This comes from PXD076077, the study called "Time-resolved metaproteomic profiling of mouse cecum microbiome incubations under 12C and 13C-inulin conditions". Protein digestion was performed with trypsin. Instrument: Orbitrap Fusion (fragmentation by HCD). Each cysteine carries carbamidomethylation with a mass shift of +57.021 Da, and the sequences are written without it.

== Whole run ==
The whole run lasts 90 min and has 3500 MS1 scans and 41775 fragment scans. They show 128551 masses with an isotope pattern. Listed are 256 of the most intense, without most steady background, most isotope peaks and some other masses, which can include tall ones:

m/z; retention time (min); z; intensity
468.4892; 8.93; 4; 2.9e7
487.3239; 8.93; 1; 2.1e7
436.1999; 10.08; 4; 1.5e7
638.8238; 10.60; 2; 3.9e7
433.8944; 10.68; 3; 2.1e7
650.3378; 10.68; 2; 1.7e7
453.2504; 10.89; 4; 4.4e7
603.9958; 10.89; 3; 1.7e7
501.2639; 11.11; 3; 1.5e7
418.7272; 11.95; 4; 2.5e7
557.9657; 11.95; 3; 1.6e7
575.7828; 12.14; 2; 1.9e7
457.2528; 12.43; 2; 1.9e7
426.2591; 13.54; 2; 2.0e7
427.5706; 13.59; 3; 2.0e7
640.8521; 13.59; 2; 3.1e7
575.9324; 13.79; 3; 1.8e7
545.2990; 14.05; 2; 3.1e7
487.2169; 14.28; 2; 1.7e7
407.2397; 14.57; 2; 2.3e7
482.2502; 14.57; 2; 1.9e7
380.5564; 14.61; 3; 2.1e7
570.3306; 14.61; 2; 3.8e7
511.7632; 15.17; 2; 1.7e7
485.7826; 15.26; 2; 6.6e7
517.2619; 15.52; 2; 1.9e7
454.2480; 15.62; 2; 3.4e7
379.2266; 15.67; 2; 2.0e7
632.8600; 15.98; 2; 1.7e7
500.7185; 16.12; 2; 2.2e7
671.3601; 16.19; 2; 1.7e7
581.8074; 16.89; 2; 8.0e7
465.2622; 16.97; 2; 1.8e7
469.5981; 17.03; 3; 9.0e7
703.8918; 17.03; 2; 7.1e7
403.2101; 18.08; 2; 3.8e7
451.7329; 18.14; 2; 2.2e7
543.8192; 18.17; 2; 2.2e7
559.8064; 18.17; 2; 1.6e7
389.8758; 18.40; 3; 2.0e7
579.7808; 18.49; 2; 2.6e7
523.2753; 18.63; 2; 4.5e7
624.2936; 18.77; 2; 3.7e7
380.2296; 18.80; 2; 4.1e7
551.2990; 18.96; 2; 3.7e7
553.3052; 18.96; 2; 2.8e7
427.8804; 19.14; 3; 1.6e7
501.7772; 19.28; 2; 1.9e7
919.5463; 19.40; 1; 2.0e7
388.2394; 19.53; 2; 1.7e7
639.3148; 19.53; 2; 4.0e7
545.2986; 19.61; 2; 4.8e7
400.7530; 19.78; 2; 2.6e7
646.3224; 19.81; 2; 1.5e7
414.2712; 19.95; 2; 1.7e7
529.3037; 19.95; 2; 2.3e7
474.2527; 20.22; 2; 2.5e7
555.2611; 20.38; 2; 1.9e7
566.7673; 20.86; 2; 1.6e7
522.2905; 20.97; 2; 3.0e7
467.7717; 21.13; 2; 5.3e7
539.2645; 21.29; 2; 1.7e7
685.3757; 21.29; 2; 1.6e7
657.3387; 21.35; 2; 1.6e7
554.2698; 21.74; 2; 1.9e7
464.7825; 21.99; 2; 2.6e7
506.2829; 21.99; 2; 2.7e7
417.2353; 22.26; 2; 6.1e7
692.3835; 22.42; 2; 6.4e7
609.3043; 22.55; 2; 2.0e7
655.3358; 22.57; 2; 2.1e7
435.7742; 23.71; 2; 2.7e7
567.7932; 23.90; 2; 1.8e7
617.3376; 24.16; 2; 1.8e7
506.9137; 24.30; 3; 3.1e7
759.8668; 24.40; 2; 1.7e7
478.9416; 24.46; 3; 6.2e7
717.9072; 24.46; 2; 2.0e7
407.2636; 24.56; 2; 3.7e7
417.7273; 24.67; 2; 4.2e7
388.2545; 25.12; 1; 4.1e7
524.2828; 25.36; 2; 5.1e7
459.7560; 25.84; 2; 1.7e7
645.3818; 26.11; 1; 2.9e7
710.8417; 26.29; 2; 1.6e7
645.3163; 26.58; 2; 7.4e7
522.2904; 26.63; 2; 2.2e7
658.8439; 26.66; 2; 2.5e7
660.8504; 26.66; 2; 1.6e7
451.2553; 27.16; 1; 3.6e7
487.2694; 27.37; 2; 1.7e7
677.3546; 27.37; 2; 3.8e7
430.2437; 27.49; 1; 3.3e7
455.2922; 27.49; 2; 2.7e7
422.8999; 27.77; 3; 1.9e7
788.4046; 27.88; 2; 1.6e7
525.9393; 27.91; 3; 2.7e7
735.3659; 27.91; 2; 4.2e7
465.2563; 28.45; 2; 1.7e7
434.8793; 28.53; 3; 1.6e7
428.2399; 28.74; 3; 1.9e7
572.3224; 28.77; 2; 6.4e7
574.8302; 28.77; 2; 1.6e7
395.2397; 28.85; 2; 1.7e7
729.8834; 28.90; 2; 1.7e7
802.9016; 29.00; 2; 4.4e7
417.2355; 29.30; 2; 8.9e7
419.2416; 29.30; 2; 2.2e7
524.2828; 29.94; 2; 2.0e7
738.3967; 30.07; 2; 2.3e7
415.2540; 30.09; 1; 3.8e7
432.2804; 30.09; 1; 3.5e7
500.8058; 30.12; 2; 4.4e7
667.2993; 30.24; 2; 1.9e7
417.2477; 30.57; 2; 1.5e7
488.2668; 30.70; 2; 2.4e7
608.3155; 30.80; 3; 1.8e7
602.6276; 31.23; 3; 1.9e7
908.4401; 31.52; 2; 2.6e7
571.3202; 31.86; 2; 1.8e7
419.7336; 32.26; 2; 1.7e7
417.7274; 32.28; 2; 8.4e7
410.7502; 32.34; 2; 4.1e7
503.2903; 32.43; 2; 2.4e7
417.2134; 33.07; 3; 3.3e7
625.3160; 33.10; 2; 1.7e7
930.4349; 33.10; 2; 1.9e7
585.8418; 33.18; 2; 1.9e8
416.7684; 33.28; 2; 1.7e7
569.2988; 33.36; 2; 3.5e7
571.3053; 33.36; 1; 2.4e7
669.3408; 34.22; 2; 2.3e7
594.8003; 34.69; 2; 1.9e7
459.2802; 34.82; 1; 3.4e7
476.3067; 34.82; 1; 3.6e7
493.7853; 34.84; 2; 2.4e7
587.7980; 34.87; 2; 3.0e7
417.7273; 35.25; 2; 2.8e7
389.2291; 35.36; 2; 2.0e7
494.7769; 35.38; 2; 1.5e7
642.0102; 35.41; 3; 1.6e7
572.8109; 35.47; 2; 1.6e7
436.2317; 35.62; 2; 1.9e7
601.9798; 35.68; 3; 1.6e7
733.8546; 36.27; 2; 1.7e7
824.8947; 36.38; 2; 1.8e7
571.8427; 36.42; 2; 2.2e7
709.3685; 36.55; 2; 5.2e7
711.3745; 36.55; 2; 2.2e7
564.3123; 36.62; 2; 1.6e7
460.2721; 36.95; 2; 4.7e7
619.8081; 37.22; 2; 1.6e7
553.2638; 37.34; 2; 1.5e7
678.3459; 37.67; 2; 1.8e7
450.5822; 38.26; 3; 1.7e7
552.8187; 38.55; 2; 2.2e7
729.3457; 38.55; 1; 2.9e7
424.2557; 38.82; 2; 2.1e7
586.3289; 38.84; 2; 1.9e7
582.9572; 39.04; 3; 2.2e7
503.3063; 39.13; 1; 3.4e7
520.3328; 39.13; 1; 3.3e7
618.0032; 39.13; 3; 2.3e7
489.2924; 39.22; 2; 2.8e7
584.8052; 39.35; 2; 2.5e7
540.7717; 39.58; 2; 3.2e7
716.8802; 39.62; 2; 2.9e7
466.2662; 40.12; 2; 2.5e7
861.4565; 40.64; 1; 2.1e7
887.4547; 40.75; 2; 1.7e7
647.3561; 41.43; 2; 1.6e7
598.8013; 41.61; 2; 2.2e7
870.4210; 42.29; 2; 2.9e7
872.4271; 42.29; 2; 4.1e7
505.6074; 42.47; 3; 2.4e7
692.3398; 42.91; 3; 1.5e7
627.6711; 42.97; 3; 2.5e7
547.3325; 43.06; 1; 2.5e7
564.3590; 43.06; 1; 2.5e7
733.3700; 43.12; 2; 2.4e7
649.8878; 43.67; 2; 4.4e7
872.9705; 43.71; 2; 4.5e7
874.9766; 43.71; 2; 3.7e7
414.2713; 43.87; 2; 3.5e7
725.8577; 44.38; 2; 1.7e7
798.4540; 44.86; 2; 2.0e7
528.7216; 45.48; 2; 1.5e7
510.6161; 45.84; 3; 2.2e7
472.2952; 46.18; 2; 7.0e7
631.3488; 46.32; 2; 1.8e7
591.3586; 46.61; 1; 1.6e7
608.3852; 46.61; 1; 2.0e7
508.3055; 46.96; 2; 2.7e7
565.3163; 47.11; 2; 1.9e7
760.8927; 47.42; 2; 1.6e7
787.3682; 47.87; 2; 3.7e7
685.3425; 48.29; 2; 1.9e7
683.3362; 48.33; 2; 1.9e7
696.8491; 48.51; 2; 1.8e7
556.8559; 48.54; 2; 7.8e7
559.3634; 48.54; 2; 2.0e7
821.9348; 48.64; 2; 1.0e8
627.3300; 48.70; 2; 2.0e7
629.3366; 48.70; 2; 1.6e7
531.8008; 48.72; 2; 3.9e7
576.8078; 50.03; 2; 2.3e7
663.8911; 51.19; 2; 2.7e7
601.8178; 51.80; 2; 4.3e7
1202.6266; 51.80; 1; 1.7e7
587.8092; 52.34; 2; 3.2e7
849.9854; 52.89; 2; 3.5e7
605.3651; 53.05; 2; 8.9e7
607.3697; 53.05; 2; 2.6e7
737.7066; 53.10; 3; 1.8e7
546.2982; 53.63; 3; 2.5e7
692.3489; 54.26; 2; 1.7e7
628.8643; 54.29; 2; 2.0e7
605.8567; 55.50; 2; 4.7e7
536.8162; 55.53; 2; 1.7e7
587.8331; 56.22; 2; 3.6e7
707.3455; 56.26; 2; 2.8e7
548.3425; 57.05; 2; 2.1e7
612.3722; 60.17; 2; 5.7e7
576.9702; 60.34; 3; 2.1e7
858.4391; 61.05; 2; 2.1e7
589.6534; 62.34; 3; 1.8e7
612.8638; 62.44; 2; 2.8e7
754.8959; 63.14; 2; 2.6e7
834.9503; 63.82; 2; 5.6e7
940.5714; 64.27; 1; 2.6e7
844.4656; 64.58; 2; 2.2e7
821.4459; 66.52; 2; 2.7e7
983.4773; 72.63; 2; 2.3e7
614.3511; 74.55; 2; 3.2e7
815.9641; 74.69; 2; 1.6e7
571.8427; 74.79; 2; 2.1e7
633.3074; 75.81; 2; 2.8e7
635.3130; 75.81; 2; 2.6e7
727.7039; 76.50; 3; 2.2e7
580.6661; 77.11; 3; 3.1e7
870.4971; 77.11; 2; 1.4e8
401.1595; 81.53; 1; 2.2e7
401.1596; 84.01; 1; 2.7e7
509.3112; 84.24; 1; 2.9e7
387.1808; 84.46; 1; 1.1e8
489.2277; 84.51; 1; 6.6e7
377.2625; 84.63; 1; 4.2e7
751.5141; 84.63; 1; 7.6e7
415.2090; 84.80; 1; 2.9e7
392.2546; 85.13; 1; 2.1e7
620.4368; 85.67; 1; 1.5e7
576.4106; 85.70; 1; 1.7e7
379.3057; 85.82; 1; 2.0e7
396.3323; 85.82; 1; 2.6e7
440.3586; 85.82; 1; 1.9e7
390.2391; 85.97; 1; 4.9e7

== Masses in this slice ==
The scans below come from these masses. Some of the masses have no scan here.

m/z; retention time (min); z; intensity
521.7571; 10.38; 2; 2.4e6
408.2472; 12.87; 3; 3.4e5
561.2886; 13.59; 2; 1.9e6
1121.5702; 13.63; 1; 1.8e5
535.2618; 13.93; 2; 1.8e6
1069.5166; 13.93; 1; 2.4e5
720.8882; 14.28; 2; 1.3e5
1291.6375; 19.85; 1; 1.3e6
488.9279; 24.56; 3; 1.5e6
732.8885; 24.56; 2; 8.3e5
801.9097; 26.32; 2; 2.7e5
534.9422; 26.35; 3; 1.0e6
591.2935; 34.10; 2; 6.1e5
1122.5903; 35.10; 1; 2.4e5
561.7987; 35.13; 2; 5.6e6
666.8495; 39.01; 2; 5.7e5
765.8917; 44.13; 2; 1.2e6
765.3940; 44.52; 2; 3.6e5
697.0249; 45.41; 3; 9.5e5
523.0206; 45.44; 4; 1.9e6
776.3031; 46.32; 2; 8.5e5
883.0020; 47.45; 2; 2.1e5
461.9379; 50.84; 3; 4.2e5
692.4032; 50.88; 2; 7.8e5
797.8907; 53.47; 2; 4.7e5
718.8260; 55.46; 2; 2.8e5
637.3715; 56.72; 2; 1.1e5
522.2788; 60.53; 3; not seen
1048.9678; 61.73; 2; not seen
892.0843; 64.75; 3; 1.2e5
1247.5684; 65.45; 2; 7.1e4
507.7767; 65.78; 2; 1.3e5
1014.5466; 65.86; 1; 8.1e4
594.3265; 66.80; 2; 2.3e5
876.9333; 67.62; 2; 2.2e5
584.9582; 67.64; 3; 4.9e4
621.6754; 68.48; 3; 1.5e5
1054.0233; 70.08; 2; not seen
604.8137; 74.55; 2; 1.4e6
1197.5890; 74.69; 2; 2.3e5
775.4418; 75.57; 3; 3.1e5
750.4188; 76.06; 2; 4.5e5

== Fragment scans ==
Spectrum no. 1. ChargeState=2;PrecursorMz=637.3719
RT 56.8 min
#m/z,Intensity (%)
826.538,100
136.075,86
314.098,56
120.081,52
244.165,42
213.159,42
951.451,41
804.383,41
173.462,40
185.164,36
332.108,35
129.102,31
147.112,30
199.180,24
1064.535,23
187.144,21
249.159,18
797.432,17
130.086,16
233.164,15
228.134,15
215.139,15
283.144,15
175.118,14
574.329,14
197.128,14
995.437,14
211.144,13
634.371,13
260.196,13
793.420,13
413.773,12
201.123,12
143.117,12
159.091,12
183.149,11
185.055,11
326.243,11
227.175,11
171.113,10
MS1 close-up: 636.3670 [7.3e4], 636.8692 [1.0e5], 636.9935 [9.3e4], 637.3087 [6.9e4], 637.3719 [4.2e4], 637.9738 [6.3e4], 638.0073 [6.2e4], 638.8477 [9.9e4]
Ion assignments: y(1) +K (147.11), y(8) (826.54), y(8)^2 (413.77), b(3) +DSE (332.11), y(1)-H2O (129.10), y(1)-NH3 (130.09), y(2)-NH3 (201.12), b(2)-H2O (185.06), b(3)-H2O (314.10), int(ILV) (326.24)
Interpretation: DSEIPILVVSAK with an M+3 precursor
Match confidence: moderate, 75%

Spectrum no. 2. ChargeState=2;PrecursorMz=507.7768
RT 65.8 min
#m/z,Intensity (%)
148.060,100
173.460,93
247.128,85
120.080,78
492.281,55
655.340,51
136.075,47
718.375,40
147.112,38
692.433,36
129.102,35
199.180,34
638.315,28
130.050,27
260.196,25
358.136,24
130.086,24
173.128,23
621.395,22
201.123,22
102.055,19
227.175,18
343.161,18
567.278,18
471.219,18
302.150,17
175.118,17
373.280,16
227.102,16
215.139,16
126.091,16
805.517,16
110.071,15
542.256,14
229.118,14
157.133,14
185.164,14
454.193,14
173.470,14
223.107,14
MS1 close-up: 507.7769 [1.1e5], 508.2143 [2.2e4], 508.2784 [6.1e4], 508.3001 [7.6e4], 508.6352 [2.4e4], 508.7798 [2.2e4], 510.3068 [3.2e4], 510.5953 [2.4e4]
Ion assignments: y(1) +E (148.06), y(2) +V (247.13), b(3) +QND (358.14), b(4) +I (471.22), b(6) +LA (655.34), y(1)-H2O (130.05), y(2)-H2O (229.12), b(4)-NH3 (454.19), b(5)-NH3 (567.28), b(6)-NH3 (638.32), int(NDI) (343.16), imm(E) (102.06)
Interpretation: QNDILAIVE
Match confidence: very high, 99%
Looks chimeric with: KLSYPELATFIIK (3+), giving y(1) (147.11), y(2) (260.20), y(3) (373.28), b(4) (492.28), y(5) (621.40), y(6) (692.43), b(6) (718.38), y(7) (805.52)

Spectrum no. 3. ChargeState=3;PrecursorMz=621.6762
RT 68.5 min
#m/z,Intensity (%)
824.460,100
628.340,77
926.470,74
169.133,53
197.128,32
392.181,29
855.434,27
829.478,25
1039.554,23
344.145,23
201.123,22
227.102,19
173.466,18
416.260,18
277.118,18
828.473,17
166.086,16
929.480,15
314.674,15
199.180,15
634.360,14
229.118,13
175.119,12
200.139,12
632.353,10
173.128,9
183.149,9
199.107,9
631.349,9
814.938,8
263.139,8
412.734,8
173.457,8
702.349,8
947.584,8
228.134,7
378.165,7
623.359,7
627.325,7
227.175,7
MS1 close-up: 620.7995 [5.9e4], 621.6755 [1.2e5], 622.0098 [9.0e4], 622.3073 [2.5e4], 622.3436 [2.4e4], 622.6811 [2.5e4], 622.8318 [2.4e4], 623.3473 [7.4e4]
Ion assignments: y(1) +R (175.12), y(3) +IQ (416.26), y(5) +PD (628.34), y(5)^2 (314.67), y(7) +PV (824.46), y(7)^2 (412.73), b(6) (627.33), b(8) +LD (855.43), b(9) +A (926.47), b(10) +I (1039.55), int(PV-CO) (169.13), int(PV) (197.13), int(LD-CO) (201.12), int(LD) (229.12)
Interpretation: ALTHGFLDAIPVPDIQR
Match confidence: high, 90%

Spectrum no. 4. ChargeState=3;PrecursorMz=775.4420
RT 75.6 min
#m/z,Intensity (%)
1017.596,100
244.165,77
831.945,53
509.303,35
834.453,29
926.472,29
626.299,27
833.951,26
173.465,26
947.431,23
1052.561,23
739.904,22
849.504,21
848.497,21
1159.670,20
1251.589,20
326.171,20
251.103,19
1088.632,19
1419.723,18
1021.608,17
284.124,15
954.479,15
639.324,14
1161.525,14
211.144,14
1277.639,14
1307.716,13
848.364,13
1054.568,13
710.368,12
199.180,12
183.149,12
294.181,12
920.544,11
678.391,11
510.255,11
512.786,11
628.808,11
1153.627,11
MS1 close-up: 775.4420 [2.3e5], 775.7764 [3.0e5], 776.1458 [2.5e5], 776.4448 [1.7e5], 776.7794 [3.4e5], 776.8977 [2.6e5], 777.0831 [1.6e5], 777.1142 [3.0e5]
Ion assignments: y(7) (849.50), y(8) +A (920.54), y(9) +P (1017.60), y(9)^2 (509.30), y(10) +A (1088.63), y(11) +A (1159.67), b(2) +LP (211.14), b(3) +D (326.17), b(5) +PS (510.26), b(10) (1052.56), b(13) +IAA (1307.72), a(2) (183.15)
Interpretation: LPDPSKVESVIAAPAVDLYVLK
Match confidence: high, 90%

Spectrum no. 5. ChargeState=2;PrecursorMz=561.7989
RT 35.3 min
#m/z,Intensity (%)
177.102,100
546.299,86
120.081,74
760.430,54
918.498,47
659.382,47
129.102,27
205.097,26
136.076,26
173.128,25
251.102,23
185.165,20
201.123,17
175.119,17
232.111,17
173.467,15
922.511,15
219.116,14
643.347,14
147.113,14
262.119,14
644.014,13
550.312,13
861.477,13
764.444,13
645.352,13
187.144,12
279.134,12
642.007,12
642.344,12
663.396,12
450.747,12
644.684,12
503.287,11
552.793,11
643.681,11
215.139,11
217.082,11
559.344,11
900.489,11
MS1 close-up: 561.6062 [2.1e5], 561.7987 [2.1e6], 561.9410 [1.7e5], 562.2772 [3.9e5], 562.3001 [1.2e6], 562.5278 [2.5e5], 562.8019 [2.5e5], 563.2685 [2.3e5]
Ion assignments: y(1) +R (175.12), y(5) (546.30), y(6) +L (659.38), y(7) +T (760.43), y(8) +T (861.48), y(9) +G (918.50), b(2) +GF (205.10), b(3) +G (262.12), y(9)-H2O (900.49), y(9)-H2O^2 (450.75), a(2) (177.10), precursor-H2O^2 (552.79), int(SL-CO) (173.13), int(TL-CO) (187.14), int(SL) (201.12), int(TL) (215.14), imm(F) (120.08)
Interpretation: GFGTTLGNSLR
Match confidence: very high, 99%

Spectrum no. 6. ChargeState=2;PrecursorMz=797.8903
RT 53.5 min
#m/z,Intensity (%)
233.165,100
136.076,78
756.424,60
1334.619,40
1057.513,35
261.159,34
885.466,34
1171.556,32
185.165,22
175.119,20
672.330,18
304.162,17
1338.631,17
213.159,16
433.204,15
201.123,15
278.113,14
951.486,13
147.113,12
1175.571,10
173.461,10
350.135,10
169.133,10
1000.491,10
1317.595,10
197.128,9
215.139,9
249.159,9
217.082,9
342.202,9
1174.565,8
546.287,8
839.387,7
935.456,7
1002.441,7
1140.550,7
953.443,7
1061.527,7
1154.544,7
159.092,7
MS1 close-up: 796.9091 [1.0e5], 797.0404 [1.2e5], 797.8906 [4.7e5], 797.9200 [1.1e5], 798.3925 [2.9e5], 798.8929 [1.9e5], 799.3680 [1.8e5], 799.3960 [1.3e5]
Ion assignments: y(1) +R (175.12), y(2) +E (304.16), y(3) +E (433.20), y(4) +L (546.29), y(6) +PL (756.42), y(7) +E (885.47), y(8) +D (1000.49), y(9) +G (1057.51), y(10) +N (1171.56), y(11) +Y (1334.62), b(2) +FI (261.16), y(11)-NH3 (1317.60), a(2) (233.17), int(YN) (278.11), imm(Y) (136.08)
Interpretation: FIYNGDEPLLEER
Match confidence: very high, 99%

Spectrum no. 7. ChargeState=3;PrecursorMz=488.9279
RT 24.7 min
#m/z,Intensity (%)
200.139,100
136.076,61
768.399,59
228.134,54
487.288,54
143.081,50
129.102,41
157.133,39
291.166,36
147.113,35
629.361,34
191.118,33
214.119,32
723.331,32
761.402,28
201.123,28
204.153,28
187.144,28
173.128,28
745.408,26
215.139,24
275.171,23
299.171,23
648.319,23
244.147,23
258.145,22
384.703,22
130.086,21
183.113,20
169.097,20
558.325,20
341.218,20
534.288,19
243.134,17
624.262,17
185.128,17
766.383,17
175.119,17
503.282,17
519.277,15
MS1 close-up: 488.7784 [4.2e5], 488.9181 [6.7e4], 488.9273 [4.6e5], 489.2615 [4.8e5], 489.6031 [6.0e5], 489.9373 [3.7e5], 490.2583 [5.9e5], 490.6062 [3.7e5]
Ion assignments: y(1) +K (147.11), y(3) +SG (291.17), y(5) +PV (487.29), y(5)^2 (244.15), y(6) +A (558.33), y(7) +A (629.36), b(2) +EL (243.13), b(5) +HDE (624.26), b(6) +V (723.33), y(1)-H2O (129.10), y(1)-NH3 (130.09), y(11)-H2O^2 (534.29), a(2) (215.14)
Interpretation: ELHDEVIAAPVSGK
Match confidence: very high, 99%

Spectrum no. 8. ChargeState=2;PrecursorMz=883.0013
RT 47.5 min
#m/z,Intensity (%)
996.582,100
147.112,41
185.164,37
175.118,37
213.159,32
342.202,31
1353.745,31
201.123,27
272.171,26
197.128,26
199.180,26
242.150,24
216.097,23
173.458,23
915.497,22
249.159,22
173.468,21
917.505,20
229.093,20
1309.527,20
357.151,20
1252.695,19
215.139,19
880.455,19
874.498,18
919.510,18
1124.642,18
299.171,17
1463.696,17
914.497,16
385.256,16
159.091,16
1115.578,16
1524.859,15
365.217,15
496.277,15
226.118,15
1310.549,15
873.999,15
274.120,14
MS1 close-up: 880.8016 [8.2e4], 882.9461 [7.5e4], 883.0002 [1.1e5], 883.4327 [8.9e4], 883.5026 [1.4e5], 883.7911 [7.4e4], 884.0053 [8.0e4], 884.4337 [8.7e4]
Ion assignments: y(1) +R (175.12), y(2) +P (272.17), y(3) +L (385.26), y(9) (996.58), y(10) +Q (1124.64), y(11) +Q (1252.70), y(12) +T (1353.75), b(2) +QL (242.15), b(3) +G (299.17), b(5)-NH3 (496.28), precursor-H2O^2 (874.00), precursor-H2O^2+i (874.50)
Interpretation: QLGLTQQPVTSQVLPR
Match confidence: very high, 99%

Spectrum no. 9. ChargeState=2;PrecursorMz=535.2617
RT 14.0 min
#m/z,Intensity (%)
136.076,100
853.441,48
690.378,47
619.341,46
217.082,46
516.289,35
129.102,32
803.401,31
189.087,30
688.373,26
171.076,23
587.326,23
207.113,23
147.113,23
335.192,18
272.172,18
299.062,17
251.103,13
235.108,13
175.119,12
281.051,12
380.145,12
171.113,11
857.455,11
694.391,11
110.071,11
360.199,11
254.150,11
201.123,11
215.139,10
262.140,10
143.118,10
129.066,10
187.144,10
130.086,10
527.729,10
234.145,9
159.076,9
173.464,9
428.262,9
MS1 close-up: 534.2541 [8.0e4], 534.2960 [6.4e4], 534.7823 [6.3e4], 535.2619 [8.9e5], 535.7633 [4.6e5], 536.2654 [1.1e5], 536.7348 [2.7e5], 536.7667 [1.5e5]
Ion assignments: y(1) +K (147.11), y(2) +S (234.15), y(3) +T (335.19), y(6) +GNI (619.34), y(7) +A (690.38), y(8) +Y (853.44), b(2) +TD (217.08), b(3) +Y (380.15), y(1)-H2O (129.10), y(1)-NH3 (130.09), a(2) (189.09), int(AG) (129.07), int(IT-CO) (187.14), int(YA-CO) (207.11), int(IT) (215.14), int(YA) (235.11), imm(Y) (136.08)
Interpretation: TDYAGNITSK
Match confidence: very high, 99%

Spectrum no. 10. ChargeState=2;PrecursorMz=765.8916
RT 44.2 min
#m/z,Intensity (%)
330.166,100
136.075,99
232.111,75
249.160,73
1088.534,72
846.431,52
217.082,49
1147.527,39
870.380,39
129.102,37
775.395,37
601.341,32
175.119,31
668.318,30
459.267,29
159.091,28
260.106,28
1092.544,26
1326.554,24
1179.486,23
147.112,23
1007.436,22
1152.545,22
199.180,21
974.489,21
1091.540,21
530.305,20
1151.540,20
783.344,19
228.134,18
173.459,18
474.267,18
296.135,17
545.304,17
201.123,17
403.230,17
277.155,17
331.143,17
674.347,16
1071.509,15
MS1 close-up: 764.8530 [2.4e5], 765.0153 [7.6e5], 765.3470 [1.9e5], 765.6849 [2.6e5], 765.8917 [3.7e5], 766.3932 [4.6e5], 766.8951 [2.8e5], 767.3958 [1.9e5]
Ion assignments: y(1) +K (147.11), y(4) +NAA (403.23), y(5) +A (474.27), y(6) +A (545.30), y(7) +E (674.35), y(8) +T (775.40), y(9) +A (846.43), y(10) +Q (974.49), y(11) +N (1088.53), b(2) +TD (217.08), b(3) +L (330.17), y(1)-H2O (129.10), y(2)-NH3 (201.12), y(11)-NH3 (1071.51), b(6)-NH3 (668.32)
Interpretation: TDLINQATEAANAAK
Match confidence: very high, 99%

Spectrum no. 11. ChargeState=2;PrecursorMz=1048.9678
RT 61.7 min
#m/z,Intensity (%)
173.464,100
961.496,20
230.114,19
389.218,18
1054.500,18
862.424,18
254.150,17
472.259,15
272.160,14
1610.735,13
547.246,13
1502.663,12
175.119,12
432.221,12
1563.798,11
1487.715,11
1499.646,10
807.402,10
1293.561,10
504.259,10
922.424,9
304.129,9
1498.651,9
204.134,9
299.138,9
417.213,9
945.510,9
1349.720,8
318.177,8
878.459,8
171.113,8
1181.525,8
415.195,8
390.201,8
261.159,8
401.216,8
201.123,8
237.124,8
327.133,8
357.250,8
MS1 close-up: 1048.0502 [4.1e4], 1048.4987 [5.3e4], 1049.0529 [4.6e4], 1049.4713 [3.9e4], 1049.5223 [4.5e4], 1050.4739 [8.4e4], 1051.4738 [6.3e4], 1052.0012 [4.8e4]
Ion assignments: y(2) +GK (204.13), y(3) +N (318.18), y(4) +N (432.22), y(5) +D (547.25), y(7) +FL (807.40), y(8) +D (922.42), y(11) +MGA (1181.53), y(14) +TDT (1498.65), b(2) +LG (171.11), b(3) +T (272.16), y(4)-NH3 (415.20), b(3)-H2O (254.15), b(4)-H2O (417.21), y(14)+i (1499.65)
Interpretation: LGTYYTDTMGADFLDNNGK with an M+1 precursor
Match confidence: very high, 99%

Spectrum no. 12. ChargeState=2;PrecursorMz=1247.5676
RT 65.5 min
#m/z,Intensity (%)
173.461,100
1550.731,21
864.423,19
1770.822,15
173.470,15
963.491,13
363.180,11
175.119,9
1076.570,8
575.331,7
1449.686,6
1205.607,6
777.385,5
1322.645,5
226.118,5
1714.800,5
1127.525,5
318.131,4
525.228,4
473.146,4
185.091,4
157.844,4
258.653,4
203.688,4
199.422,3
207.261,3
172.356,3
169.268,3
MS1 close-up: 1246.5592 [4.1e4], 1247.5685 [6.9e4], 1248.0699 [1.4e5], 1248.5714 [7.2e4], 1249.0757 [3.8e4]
Ion assignments: y(1) +R (175.12), y(3) +GM (363.18), y(5) +IV (575.33), y(7) +SD (777.39), y(8) +S (864.42), y(9) +V (963.49), y(10) +I (1076.57), y(11) +E (1205.61), y(13) +ED (1449.69), int(TES) (318.13)
Interpretation: ASATESYGYNEDEIVSSDIVGMR with an M+1 precursor
Match confidence: high, 85%

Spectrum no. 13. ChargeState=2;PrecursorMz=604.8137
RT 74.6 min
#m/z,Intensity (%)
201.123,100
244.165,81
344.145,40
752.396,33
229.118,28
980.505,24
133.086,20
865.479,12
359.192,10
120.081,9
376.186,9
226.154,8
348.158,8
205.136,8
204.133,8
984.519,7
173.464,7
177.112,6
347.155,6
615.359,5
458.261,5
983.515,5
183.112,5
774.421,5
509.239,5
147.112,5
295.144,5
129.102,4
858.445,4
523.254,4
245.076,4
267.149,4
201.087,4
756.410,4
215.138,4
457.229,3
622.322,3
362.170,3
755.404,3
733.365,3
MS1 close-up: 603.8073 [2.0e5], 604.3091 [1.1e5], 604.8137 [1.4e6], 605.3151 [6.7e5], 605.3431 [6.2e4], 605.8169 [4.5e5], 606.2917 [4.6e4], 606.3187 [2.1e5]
Ion assignments: y(1) +K (147.11), y(2) +P (244.17), y(3) +D (359.19), y(4) +V (458.26), y(6) +FF (752.40), y(7) +L (865.48), y(8) +D (980.51), b(2) +DL (229.12), b(3) +D (344.15), b(4) +L (457.23), y(1)-H2O (129.10), y(2)-H2O (226.15), a(2) (201.12), int(FF-CO) (267.15), int(FF) (295.14), int(FVD) (362.17), int(DLF) (376.19), int(FFVD) (509.24), int(DLFF) (523.25), imm(F) (120.08)
Interpretation: DLDLFFVDPK
Match confidence: very high, 99%

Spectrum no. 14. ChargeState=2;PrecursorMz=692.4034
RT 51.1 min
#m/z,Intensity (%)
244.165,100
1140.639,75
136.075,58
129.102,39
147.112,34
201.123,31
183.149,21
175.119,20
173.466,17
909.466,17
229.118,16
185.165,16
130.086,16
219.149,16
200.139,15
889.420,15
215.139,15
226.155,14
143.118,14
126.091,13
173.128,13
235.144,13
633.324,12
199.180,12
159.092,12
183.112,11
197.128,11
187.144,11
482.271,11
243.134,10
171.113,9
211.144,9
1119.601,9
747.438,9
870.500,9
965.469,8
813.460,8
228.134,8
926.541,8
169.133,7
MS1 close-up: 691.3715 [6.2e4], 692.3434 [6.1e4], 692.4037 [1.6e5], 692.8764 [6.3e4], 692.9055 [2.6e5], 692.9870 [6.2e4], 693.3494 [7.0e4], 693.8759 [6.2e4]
Ion assignments: y(1) +K (147.11), y(2) +P (244.17), b(4) (482.27), b(7) +AIF (813.46), b(8) +I (926.54), b(10) +VD (1140.64), y(1)-H2O (129.10), y(1)-NH3 (130.09), y(2)-H2O (226.16)
Interpretation: RIPDAIFIVDPK
Match confidence: high, 90%

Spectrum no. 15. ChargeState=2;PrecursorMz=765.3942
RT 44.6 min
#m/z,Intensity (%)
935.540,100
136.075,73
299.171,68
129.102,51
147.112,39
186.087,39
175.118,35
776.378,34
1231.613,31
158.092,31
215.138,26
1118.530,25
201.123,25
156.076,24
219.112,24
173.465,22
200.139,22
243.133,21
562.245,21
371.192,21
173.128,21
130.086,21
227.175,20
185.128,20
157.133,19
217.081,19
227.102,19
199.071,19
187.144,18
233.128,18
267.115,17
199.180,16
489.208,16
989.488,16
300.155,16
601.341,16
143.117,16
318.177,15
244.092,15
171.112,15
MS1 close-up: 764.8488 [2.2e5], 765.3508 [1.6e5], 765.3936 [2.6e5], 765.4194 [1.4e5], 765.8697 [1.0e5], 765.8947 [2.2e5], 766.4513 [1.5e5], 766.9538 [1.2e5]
Ion assignments: y(1) +K (147.11), y(3) +NG (318.18), y(5) +DE (562.25), y(7) +TL (776.38), y(9) +NV (989.49), y(10) +E (1118.53), y(11) +L (1231.61), b(2) +NA (186.09), b(3) +L (299.17), y(1)-H2O (129.10), y(1)-NH3 (130.09), a(2) (158.09)
Interpretation: NALLENVTLDENGK
Match confidence: very high, 99%

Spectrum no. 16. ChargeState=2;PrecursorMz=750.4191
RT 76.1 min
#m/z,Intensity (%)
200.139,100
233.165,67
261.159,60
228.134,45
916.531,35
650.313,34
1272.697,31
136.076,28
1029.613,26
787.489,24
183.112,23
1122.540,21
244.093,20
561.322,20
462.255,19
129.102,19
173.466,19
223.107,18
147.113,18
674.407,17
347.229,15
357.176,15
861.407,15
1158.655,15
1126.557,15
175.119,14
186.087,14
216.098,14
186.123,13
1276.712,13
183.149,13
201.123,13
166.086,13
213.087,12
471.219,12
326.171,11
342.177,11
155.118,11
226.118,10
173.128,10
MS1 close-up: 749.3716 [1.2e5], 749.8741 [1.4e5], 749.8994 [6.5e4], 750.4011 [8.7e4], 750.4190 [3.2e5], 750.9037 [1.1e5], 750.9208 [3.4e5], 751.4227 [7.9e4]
Ion assignments: y(1) +K (147.11), y(3) +TV (347.23), y(4) +D (462.26), y(5) +V (561.32), y(6) +L (674.41), y(7) +L (787.49), y(8) +E (916.53), y(9) +L (1029.61), y(10) +E (1158.66), y(11) +N (1272.70), b(2) +NL (228.13), b(3) +N (342.18), b(4) +E (471.22), y(1)-H2O (129.10), a(2) (200.14), int(TV-CO) (173.13), int(TV-H2O) (183.11), int(TV) (201.12), int(NE-CO) (216.10), int(NE) (244.09), int(LNE) (357.18)
Interpretation: NLNELELLVDTVK
Match confidence: very high, 99%

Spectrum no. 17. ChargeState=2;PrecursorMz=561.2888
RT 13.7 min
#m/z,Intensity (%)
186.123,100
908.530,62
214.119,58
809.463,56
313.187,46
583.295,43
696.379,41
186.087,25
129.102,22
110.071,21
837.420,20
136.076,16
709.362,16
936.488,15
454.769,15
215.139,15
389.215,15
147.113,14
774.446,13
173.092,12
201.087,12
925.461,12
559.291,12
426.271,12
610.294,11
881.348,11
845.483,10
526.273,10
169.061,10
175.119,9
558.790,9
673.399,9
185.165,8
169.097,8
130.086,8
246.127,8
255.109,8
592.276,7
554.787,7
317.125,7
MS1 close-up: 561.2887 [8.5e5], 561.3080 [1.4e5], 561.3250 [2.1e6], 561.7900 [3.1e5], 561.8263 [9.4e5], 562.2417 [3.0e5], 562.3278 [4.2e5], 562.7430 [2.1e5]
Ion assignments: y(1) +R (175.12), y(5) (610.29), y(6) +V (709.36), y(7) +Q (837.42), y(8) +V (936.49), b(2) +GQ (186.09), b(2)-NH3 (169.06), imm(Y) (136.08)
Interpretation: GQVQVNTGYR
Match confidence: very high, 99%
Looks chimeric with: NVVLLGHGGAGK (2+), giving y(1) (147.11), b(2) (214.12), b(3) (313.19), y(5) (389.22), b(4) (426.27), y(6) (526.27), y(7) (583.30), y(8) (696.38), y(9) (809.46), y(10) (908.53)

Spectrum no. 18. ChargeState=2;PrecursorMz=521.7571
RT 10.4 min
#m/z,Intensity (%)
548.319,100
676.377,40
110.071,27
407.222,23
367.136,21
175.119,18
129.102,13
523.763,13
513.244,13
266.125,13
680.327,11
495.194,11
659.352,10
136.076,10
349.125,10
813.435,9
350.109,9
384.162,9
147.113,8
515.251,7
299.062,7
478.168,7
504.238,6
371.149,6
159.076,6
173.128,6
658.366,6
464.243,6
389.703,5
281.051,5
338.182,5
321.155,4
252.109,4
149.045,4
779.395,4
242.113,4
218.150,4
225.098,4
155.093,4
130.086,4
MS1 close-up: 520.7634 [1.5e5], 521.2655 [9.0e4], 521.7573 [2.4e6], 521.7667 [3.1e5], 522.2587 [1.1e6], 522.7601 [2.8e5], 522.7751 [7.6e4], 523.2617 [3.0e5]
Ion assignments: y(1) +R (175.12), y(2) +Y (338.18), y(4) +PL (548.32), y(5) +Q (676.38), y(6) +H (813.44), y(6)^2 (407.22), y(7)^2 +N (464.24), b(3) +DNH (367.14), b(4) +Q (495.19), y(2)-NH3 (321.16), y(5)-NH3 (659.35), b(3)-H2O (349.13), b(3)-NH3 (350.11), b(4)-NH3 (478.17), precursor-NH3^2 (513.24), int(NH) (252.11), int(HQ) (266.13), imm(H) (110.07), imm(Y) (136.08)
Interpretation: DNHQPLYR
Match confidence: very high, 99%

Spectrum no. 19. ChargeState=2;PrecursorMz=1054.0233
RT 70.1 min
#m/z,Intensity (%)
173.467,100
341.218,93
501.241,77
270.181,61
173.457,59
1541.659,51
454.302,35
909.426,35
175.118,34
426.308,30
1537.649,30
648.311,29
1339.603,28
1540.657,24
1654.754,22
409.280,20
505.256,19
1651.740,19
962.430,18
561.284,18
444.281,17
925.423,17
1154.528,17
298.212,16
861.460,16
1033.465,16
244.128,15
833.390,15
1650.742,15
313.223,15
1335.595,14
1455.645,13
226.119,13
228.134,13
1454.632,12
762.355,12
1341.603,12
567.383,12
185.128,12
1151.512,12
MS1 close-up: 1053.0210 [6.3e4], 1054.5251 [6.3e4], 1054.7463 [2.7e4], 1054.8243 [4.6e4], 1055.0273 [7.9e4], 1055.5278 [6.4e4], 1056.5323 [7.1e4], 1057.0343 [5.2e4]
Ion assignments: y(1) +R (175.12), y(4) +PND (501.24), y(5) +F (648.31), y(6) +N (762.36), y(7) +A (833.39), y(8) +E (962.43), y(9) +A (1033.47), y(12) +STN (1335.60), y(14) +SD (1537.65), y(15) +L (1650.74), b(3) +GVL (270.18), b(4) +A (341.22), b(5) +L (454.30), b(6) +L (567.38), y(17)-NH3^2 (909.43), a(4) (313.22), a(5) (426.31), int(LA) (185.13), int(LAL) (298.21), y(15)+i (1651.74)
Interpretation: GVLALLSDSTNAEANFPNDR with an M+3 precursor
Match confidence: very high, 99%

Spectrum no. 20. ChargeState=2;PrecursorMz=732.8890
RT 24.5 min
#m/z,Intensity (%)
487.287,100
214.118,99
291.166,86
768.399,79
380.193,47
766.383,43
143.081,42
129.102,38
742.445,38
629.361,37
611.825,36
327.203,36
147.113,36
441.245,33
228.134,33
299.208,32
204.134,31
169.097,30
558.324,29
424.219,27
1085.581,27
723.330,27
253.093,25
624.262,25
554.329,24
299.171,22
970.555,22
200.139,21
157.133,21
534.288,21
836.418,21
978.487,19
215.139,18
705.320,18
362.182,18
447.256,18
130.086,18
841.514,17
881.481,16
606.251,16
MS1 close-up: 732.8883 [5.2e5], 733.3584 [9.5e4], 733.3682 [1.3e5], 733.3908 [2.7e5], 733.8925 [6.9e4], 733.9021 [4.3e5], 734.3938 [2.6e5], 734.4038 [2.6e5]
The same neutral mass as scan 7, in a different charge state and at about the same time. Shared peaks include that scan's b(5), b(6), y(1), y(3), y(5), y(6) and y(7).
Ion assignments: y(1) +K (147.11), y(2) +G (204.13), y(3) +S (291.17), y(5) +PV (487.29), y(6) +A (558.32), y(7) +A (629.36), y(8) +I (742.45), y(9) +V (841.51), y(10) +E (970.56), y(11) +D (1085.58), y(12)^2 +H (611.83), b(3) +ELH (380.19), b(5) +DE (624.26), b(6) +V (723.33), b(7) +I (836.42), b(9) +AA (978.49), y(1)-H2O (129.10), y(1)-NH3 (130.09), y(11)-H2O^2 (534.29), b(3)-H2O (362.18), b(5)-H2O (606.25), b(6)-H2O (705.32), a(2) (215.14), int(AA) (143.08), int(AP) (169.10), int(HD) (253.09)
Interpretation: ELHDEVIAAPVSGK
Match confidence: very high, 99%

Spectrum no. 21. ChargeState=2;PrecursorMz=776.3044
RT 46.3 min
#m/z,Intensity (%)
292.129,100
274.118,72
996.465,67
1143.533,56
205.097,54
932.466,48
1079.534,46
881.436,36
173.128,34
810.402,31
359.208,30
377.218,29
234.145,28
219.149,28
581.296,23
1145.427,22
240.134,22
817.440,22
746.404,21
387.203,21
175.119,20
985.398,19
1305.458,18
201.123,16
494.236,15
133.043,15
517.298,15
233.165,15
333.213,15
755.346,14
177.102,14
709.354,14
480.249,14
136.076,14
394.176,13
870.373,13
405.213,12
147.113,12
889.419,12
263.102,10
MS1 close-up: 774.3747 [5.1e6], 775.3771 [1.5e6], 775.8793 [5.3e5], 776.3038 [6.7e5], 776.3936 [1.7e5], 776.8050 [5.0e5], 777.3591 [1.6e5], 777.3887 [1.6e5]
Ion assignments: y(1) +R (175.12), y(4) +GFD (494.24), y(6) +FN (755.35), y(7) +D (870.37), y(8) +D (985.40), y(9) +C (1145.43), y(10) +C (1305.46), a(2) (219.15), imm(C(cam)) (133.04)
Interpretation: VFCCDDFNGFDR
Match confidence: high, 90%

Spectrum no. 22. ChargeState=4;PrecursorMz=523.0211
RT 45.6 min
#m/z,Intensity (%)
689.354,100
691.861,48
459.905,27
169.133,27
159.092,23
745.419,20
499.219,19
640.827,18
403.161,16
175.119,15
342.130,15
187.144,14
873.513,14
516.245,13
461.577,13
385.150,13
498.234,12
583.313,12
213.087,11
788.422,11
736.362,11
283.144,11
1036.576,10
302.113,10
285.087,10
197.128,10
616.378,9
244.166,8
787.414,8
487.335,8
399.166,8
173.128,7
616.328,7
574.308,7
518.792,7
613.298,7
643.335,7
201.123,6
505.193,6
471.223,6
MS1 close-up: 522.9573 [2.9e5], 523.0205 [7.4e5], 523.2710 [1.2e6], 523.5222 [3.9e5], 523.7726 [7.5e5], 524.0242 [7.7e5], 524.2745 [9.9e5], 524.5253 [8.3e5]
Ion assignments: y(1) +R (175.12), y(4) +ALK (487.34), y(5) +E (616.38), y(6) +E (745.42), y(7) +K (873.51), y(8) +Y (1036.58), y(8)^2 (518.79), y(9)^2 +E (583.31), y(10)^2 +D (640.83), y(11)^2 +P (689.35), y(11)^3 (459.91), y(13)^2 +PV (787.41), b(2) +WD (302.11), b(3) +T (403.16), b(4) +I (516.25), b(5) +P (613.30), y(9)-H2O^2 (574.31), b(3)-H2O (385.15), b(4)-H2O (498.23), int(PV-CO) (169.13), int(PV) (197.13), int(PD) (213.09), int(PDE) (342.13), int(PDEY) (505.19), imm(W) (159.09)
Interpretation: WDTIPVPDEYKEEALKR
Match confidence: very high, 99%

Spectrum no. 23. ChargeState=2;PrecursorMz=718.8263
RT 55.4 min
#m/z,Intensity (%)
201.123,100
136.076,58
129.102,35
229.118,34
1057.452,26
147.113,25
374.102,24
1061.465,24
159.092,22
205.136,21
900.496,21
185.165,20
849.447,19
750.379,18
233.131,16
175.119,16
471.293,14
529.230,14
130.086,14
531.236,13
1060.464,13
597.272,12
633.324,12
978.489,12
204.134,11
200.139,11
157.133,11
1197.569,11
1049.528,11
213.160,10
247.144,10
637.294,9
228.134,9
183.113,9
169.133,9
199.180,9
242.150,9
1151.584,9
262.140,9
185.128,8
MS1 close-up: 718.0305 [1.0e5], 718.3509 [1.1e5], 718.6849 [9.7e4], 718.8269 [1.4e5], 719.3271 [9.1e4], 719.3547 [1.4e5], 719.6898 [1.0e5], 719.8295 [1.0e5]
Ion assignments: no assignments
Interpretation: no peptide assigned

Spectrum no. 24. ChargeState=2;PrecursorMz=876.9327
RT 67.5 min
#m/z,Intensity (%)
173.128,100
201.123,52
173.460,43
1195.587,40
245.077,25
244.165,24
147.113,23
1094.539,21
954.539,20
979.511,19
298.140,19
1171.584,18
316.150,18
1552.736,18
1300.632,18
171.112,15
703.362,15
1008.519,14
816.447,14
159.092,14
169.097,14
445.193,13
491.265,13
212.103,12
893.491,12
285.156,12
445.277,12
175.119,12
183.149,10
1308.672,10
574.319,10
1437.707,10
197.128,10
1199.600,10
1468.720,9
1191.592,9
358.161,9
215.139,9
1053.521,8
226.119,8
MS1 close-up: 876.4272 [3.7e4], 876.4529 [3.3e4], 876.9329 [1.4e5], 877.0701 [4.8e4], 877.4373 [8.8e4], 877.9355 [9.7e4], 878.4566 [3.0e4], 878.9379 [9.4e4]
Ion assignments: y(1) +K (147.11), y(4) +QGL (445.28), y(5) +E (574.32), y(6) +E (703.36), y(7) +L (816.45), y(8) +Y (979.51), y(9) +D (1094.54), y(10) +T (1195.59), y(11) +L (1308.67), y(12) +E (1437.71), y(13) +D (1552.74), b(2) +TV (201.12), b(3) +D (316.15), b(4) +E (445.19), b(3)-H2O (298.14), a(2) (173.13), int(GL) (171.11), int(LT-H2O) (197.13), int(LT) (215.14), int(DE) (245.08), int(DEL) (358.16)
Interpretation: TVDELTDYLEEQGLK
Match confidence: very high, 99%

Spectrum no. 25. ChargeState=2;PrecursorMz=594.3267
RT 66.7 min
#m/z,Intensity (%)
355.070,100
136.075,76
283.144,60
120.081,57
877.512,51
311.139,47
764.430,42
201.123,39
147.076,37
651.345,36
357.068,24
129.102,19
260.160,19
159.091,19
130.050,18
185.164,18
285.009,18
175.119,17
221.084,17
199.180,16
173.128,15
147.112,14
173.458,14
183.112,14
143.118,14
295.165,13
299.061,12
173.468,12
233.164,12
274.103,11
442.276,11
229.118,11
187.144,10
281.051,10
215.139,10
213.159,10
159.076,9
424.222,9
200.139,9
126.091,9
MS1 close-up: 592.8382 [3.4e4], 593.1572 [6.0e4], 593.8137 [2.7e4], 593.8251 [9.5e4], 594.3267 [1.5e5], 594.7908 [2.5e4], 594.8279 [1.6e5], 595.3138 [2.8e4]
Ion assignments: y(1) +R (175.12), y(5) (651.35), y(6) +I (764.43), y(7) +I (877.51), b(2) +YF (311.14), b(3) +I (424.22), a(2) (283.14), imm(F) (120.08), imm(Y) (136.08)
Interpretation: YFIIYEALR
Match confidence: very high, 99%

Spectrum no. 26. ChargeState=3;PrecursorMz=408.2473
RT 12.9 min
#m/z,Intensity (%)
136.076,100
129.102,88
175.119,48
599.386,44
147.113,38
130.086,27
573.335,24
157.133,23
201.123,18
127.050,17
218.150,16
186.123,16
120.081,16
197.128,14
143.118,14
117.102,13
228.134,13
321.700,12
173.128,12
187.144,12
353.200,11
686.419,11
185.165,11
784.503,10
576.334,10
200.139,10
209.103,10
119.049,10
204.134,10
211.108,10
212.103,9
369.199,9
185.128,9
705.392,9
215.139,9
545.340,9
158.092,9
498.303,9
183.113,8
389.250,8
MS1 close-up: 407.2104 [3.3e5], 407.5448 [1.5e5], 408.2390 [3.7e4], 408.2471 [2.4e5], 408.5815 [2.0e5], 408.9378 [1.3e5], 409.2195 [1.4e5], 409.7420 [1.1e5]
Ion assignments: y(1) +R (175.12), y(3) +TI (389.25), y(5) +PL (599.39), y(7) +GK (784.50), y(9)^2 +PN (498.30), b(2) +VQ (228.13), y(1)-NH3 (158.09), y(3)-H2O^2 (186.12), b(2)-NH3 (211.11), a(2) (200.14)
Interpretation: VQPNGKPLTIR
Match confidence: very high, 99%

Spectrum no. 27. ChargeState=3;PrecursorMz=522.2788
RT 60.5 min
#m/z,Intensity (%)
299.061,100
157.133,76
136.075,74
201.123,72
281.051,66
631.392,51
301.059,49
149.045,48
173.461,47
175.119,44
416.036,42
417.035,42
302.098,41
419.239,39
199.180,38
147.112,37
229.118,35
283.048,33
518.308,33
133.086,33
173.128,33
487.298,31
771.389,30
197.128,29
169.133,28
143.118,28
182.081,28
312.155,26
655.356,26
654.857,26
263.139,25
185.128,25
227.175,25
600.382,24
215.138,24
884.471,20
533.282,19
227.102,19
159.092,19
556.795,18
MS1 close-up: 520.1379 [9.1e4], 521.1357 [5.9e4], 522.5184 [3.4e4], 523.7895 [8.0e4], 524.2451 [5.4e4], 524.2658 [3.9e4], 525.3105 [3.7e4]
Ion assignments: y(1) +R (175.12), y(4) +ATW (533.28), y(6) +TH (771.39), y(7) +L (884.47), y(9)^2 +DI (556.80), y(11)^2 +PV (654.86), imm(W) (159.09), y(11)^2+i (655.36)
Interpretation: AANPVDILTHATWR
Match confidence: high, 90%

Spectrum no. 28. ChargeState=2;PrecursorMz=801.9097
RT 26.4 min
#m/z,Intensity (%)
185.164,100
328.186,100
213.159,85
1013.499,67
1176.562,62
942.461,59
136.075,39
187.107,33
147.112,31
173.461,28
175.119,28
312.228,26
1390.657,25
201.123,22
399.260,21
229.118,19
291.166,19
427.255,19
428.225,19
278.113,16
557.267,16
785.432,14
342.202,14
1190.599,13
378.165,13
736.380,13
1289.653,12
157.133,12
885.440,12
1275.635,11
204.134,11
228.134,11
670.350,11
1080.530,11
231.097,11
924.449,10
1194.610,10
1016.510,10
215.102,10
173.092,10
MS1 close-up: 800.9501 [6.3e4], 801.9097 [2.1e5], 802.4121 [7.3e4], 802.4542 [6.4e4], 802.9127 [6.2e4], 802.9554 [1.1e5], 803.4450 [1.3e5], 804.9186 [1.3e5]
Ion assignments: y(1) +K (147.11), y(4) +SGH (428.23), y(5) +E (557.27), y(6) +I (670.35), y(8) +SQ (885.44), y(9) +G (942.46), y(10) +A (1013.50), y(11) +Y (1176.56), y(12) +V (1275.64), y(13) +D (1390.66), b(2) +VI (213.16), b(3) +D (328.19), b(4) +V (427.26), y(9)-H2O (924.45), a(2) (185.16), a(4) (399.26), int(DV-CO) (187.11), int(ID-CO) (201.12), int(DV) (215.10), int(ID) (229.12), int(DVY) (378.17), imm(Y) (136.08)
Interpretation: VIDVYAGSQIESGHK
Match confidence: very high, 99%

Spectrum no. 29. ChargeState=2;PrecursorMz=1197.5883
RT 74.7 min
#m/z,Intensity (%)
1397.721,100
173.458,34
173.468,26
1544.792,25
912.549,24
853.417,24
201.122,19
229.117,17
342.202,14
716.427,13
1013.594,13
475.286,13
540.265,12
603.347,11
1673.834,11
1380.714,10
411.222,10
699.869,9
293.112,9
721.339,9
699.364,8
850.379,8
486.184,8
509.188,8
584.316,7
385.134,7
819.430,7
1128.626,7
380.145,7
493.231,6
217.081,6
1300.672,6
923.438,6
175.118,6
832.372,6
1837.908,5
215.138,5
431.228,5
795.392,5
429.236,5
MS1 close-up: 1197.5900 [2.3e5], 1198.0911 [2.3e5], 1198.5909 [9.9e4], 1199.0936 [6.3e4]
Ion assignments: y(5) (475.29), y(6) +Q (603.35), y(7) +I (716.43), y(9) +PV (912.55), y(10) +T (1013.59), y(11) +D (1128.63), y(13) +GD (1300.67), y(14) +P (1397.72), y(14)^2 (699.36), y(15) +F (1544.79), y(16) +E (1673.83), b(2) +DL (229.12), b(3) +L (342.20), b(4) +S (429.24), b(6) +EY (721.34), b(7) +E (850.38), b(4)-H2O (411.22), b(5)-H2O (540.27), b(7)-H2O (832.37), a(2) (201.12), int(SE) (217.08), int(EY) (293.11), int(SEY) (380.15), int(PGDD) (385.13), int(PGDDT) (486.18), int(LSEY) (493.23), int(SEYE) (509.19), y(14)^2+i (699.87)
Interpretation: DLLSEYEFPGDDTPVIQGSALK
Match confidence: very high, 99%

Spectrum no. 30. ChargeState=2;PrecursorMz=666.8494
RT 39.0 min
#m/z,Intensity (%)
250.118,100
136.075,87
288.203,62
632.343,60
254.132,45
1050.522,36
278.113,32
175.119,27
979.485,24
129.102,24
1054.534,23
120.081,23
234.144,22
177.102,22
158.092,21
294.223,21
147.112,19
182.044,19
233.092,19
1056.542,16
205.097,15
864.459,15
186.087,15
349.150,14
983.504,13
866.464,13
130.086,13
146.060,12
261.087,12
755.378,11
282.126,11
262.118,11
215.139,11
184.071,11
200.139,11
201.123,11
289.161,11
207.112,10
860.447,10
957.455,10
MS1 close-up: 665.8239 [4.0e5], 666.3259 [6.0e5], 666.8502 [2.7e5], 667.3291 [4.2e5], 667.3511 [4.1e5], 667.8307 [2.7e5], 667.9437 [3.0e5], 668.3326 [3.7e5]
Ion assignments: y(1) +K (147.11), y(6) (632.34), b(2) +NA (186.09), y(1)-H2O (129.10), y(1)-NH3 (130.09), y(2)-H2O (200.14), y(2)-NH3 (201.12), a(2) (158.09)
Interpretation: NANGDLIPMSVAK with an M+3 precursor
Match confidence: moderate, 75%

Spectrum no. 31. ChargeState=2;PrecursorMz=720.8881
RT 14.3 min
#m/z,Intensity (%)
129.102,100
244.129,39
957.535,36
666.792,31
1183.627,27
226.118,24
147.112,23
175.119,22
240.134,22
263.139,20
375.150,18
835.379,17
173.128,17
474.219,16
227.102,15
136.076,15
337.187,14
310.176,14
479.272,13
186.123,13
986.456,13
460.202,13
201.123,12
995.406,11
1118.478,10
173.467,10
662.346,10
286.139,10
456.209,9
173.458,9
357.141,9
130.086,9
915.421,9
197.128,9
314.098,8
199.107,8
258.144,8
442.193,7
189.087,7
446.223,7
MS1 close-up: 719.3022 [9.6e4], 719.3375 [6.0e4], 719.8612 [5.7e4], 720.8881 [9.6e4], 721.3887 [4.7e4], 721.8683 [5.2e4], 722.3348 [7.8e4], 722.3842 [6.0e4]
Ion assignments: y(1) +R (175.12), y(6) (662.35), y(9) +PVV (957.54), y(9)^2 (479.27), y(11) +PE (1183.63), b(2) +EK (258.14), b(2)-H2O (240.13), b(3)-H2O (337.19)
Interpretation: EKPEPVVVTETGR
Match confidence: high, 90%

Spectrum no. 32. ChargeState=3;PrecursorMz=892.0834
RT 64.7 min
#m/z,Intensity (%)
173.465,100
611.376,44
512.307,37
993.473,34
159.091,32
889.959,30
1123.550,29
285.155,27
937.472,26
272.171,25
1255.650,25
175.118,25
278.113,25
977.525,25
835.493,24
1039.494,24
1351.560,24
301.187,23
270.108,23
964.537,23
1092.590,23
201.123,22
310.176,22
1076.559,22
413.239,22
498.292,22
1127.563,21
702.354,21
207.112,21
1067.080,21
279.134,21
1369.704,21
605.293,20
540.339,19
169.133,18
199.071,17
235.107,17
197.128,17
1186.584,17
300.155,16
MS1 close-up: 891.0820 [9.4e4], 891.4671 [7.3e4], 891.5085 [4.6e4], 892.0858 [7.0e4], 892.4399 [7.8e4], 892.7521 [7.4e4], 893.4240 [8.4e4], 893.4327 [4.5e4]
Ion assignments: y(1) +R (175.12), y(6) (702.35), y(8) +YQ (993.47), b(5) (605.29), a(2) (201.12)
Interpretation: DLYNVVVGANETDYQYQNANLDR
Match confidence: low, 60%

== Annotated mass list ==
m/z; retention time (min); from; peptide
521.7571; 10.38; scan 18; DNHQPLYR
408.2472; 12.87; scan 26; VQPNGKPLTIR
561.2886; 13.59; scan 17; GQVQVNTGYR
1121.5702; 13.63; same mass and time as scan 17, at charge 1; GQVQVNTGYR
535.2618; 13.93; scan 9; TDYAGNITSK
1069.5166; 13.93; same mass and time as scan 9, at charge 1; TDYAGNITSK
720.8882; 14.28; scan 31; EKPEPVVVTETGR
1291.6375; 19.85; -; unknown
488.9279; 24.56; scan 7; ELHDEVIAAPVSGK
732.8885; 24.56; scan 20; ELHDEVIAAPVSGK
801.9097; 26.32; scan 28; VIDVYAGSQIESGHK
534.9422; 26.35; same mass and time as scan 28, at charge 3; VIDVYAGSQIESGHK
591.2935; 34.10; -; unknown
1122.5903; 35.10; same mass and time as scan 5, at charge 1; GFGTTLGNSLR
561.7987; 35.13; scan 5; GFGTTLGNSLR
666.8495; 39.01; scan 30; NANGDLIPMSVAK with an M+3 precursor (uncertain)
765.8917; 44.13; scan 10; TDLINQATEAANAAK
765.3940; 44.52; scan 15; NALLENVTLDENGK
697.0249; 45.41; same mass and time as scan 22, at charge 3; WDTIPVPDEYKEEALKR
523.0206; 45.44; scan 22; WDTIPVPDEYKEEALKR
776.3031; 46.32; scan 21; VFCCDDFNGFDR
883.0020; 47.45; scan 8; QLGLTQQPVTSQVLPR
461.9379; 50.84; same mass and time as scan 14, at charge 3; RIPDAIFIVDPK
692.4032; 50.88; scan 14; RIPDAIFIVDPK
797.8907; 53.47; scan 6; FIYNGDEPLLEER
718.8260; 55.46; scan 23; unknown
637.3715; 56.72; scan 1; DSEIPILVVSAK with an M+3 precursor (uncertain)
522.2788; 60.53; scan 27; AANPVDILTHATWR
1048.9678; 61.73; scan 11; LGTYYTDTMGADFLDNNGK with an M+1 precursor
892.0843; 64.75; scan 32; DLYNVVVGANETDYQYQNANLDR (uncertain)
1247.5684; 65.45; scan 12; ASATESYGYNEDEIVSSDIVGMR with an M+1 precursor
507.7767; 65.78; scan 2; QNDILAIVE
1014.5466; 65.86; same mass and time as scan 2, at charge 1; QNDILAIVE
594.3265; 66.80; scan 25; YFIIYEALR
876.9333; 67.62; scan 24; TVDELTDYLEEQGLK
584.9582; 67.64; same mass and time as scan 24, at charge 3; TVDELTDYLEEQGLK
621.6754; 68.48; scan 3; ALTHGFLDAIPVPDIQR
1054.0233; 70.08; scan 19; GVLALLSDSTNAEANFPNDR with an M+3 precursor
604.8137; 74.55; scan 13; DLDLFFVDPK
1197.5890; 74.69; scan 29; DLLSEYEFPGDDTPVIQGSALK
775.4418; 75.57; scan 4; LPDPSKVESVIAAPAVDLYVLK
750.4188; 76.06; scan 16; NLNELELLVDTVK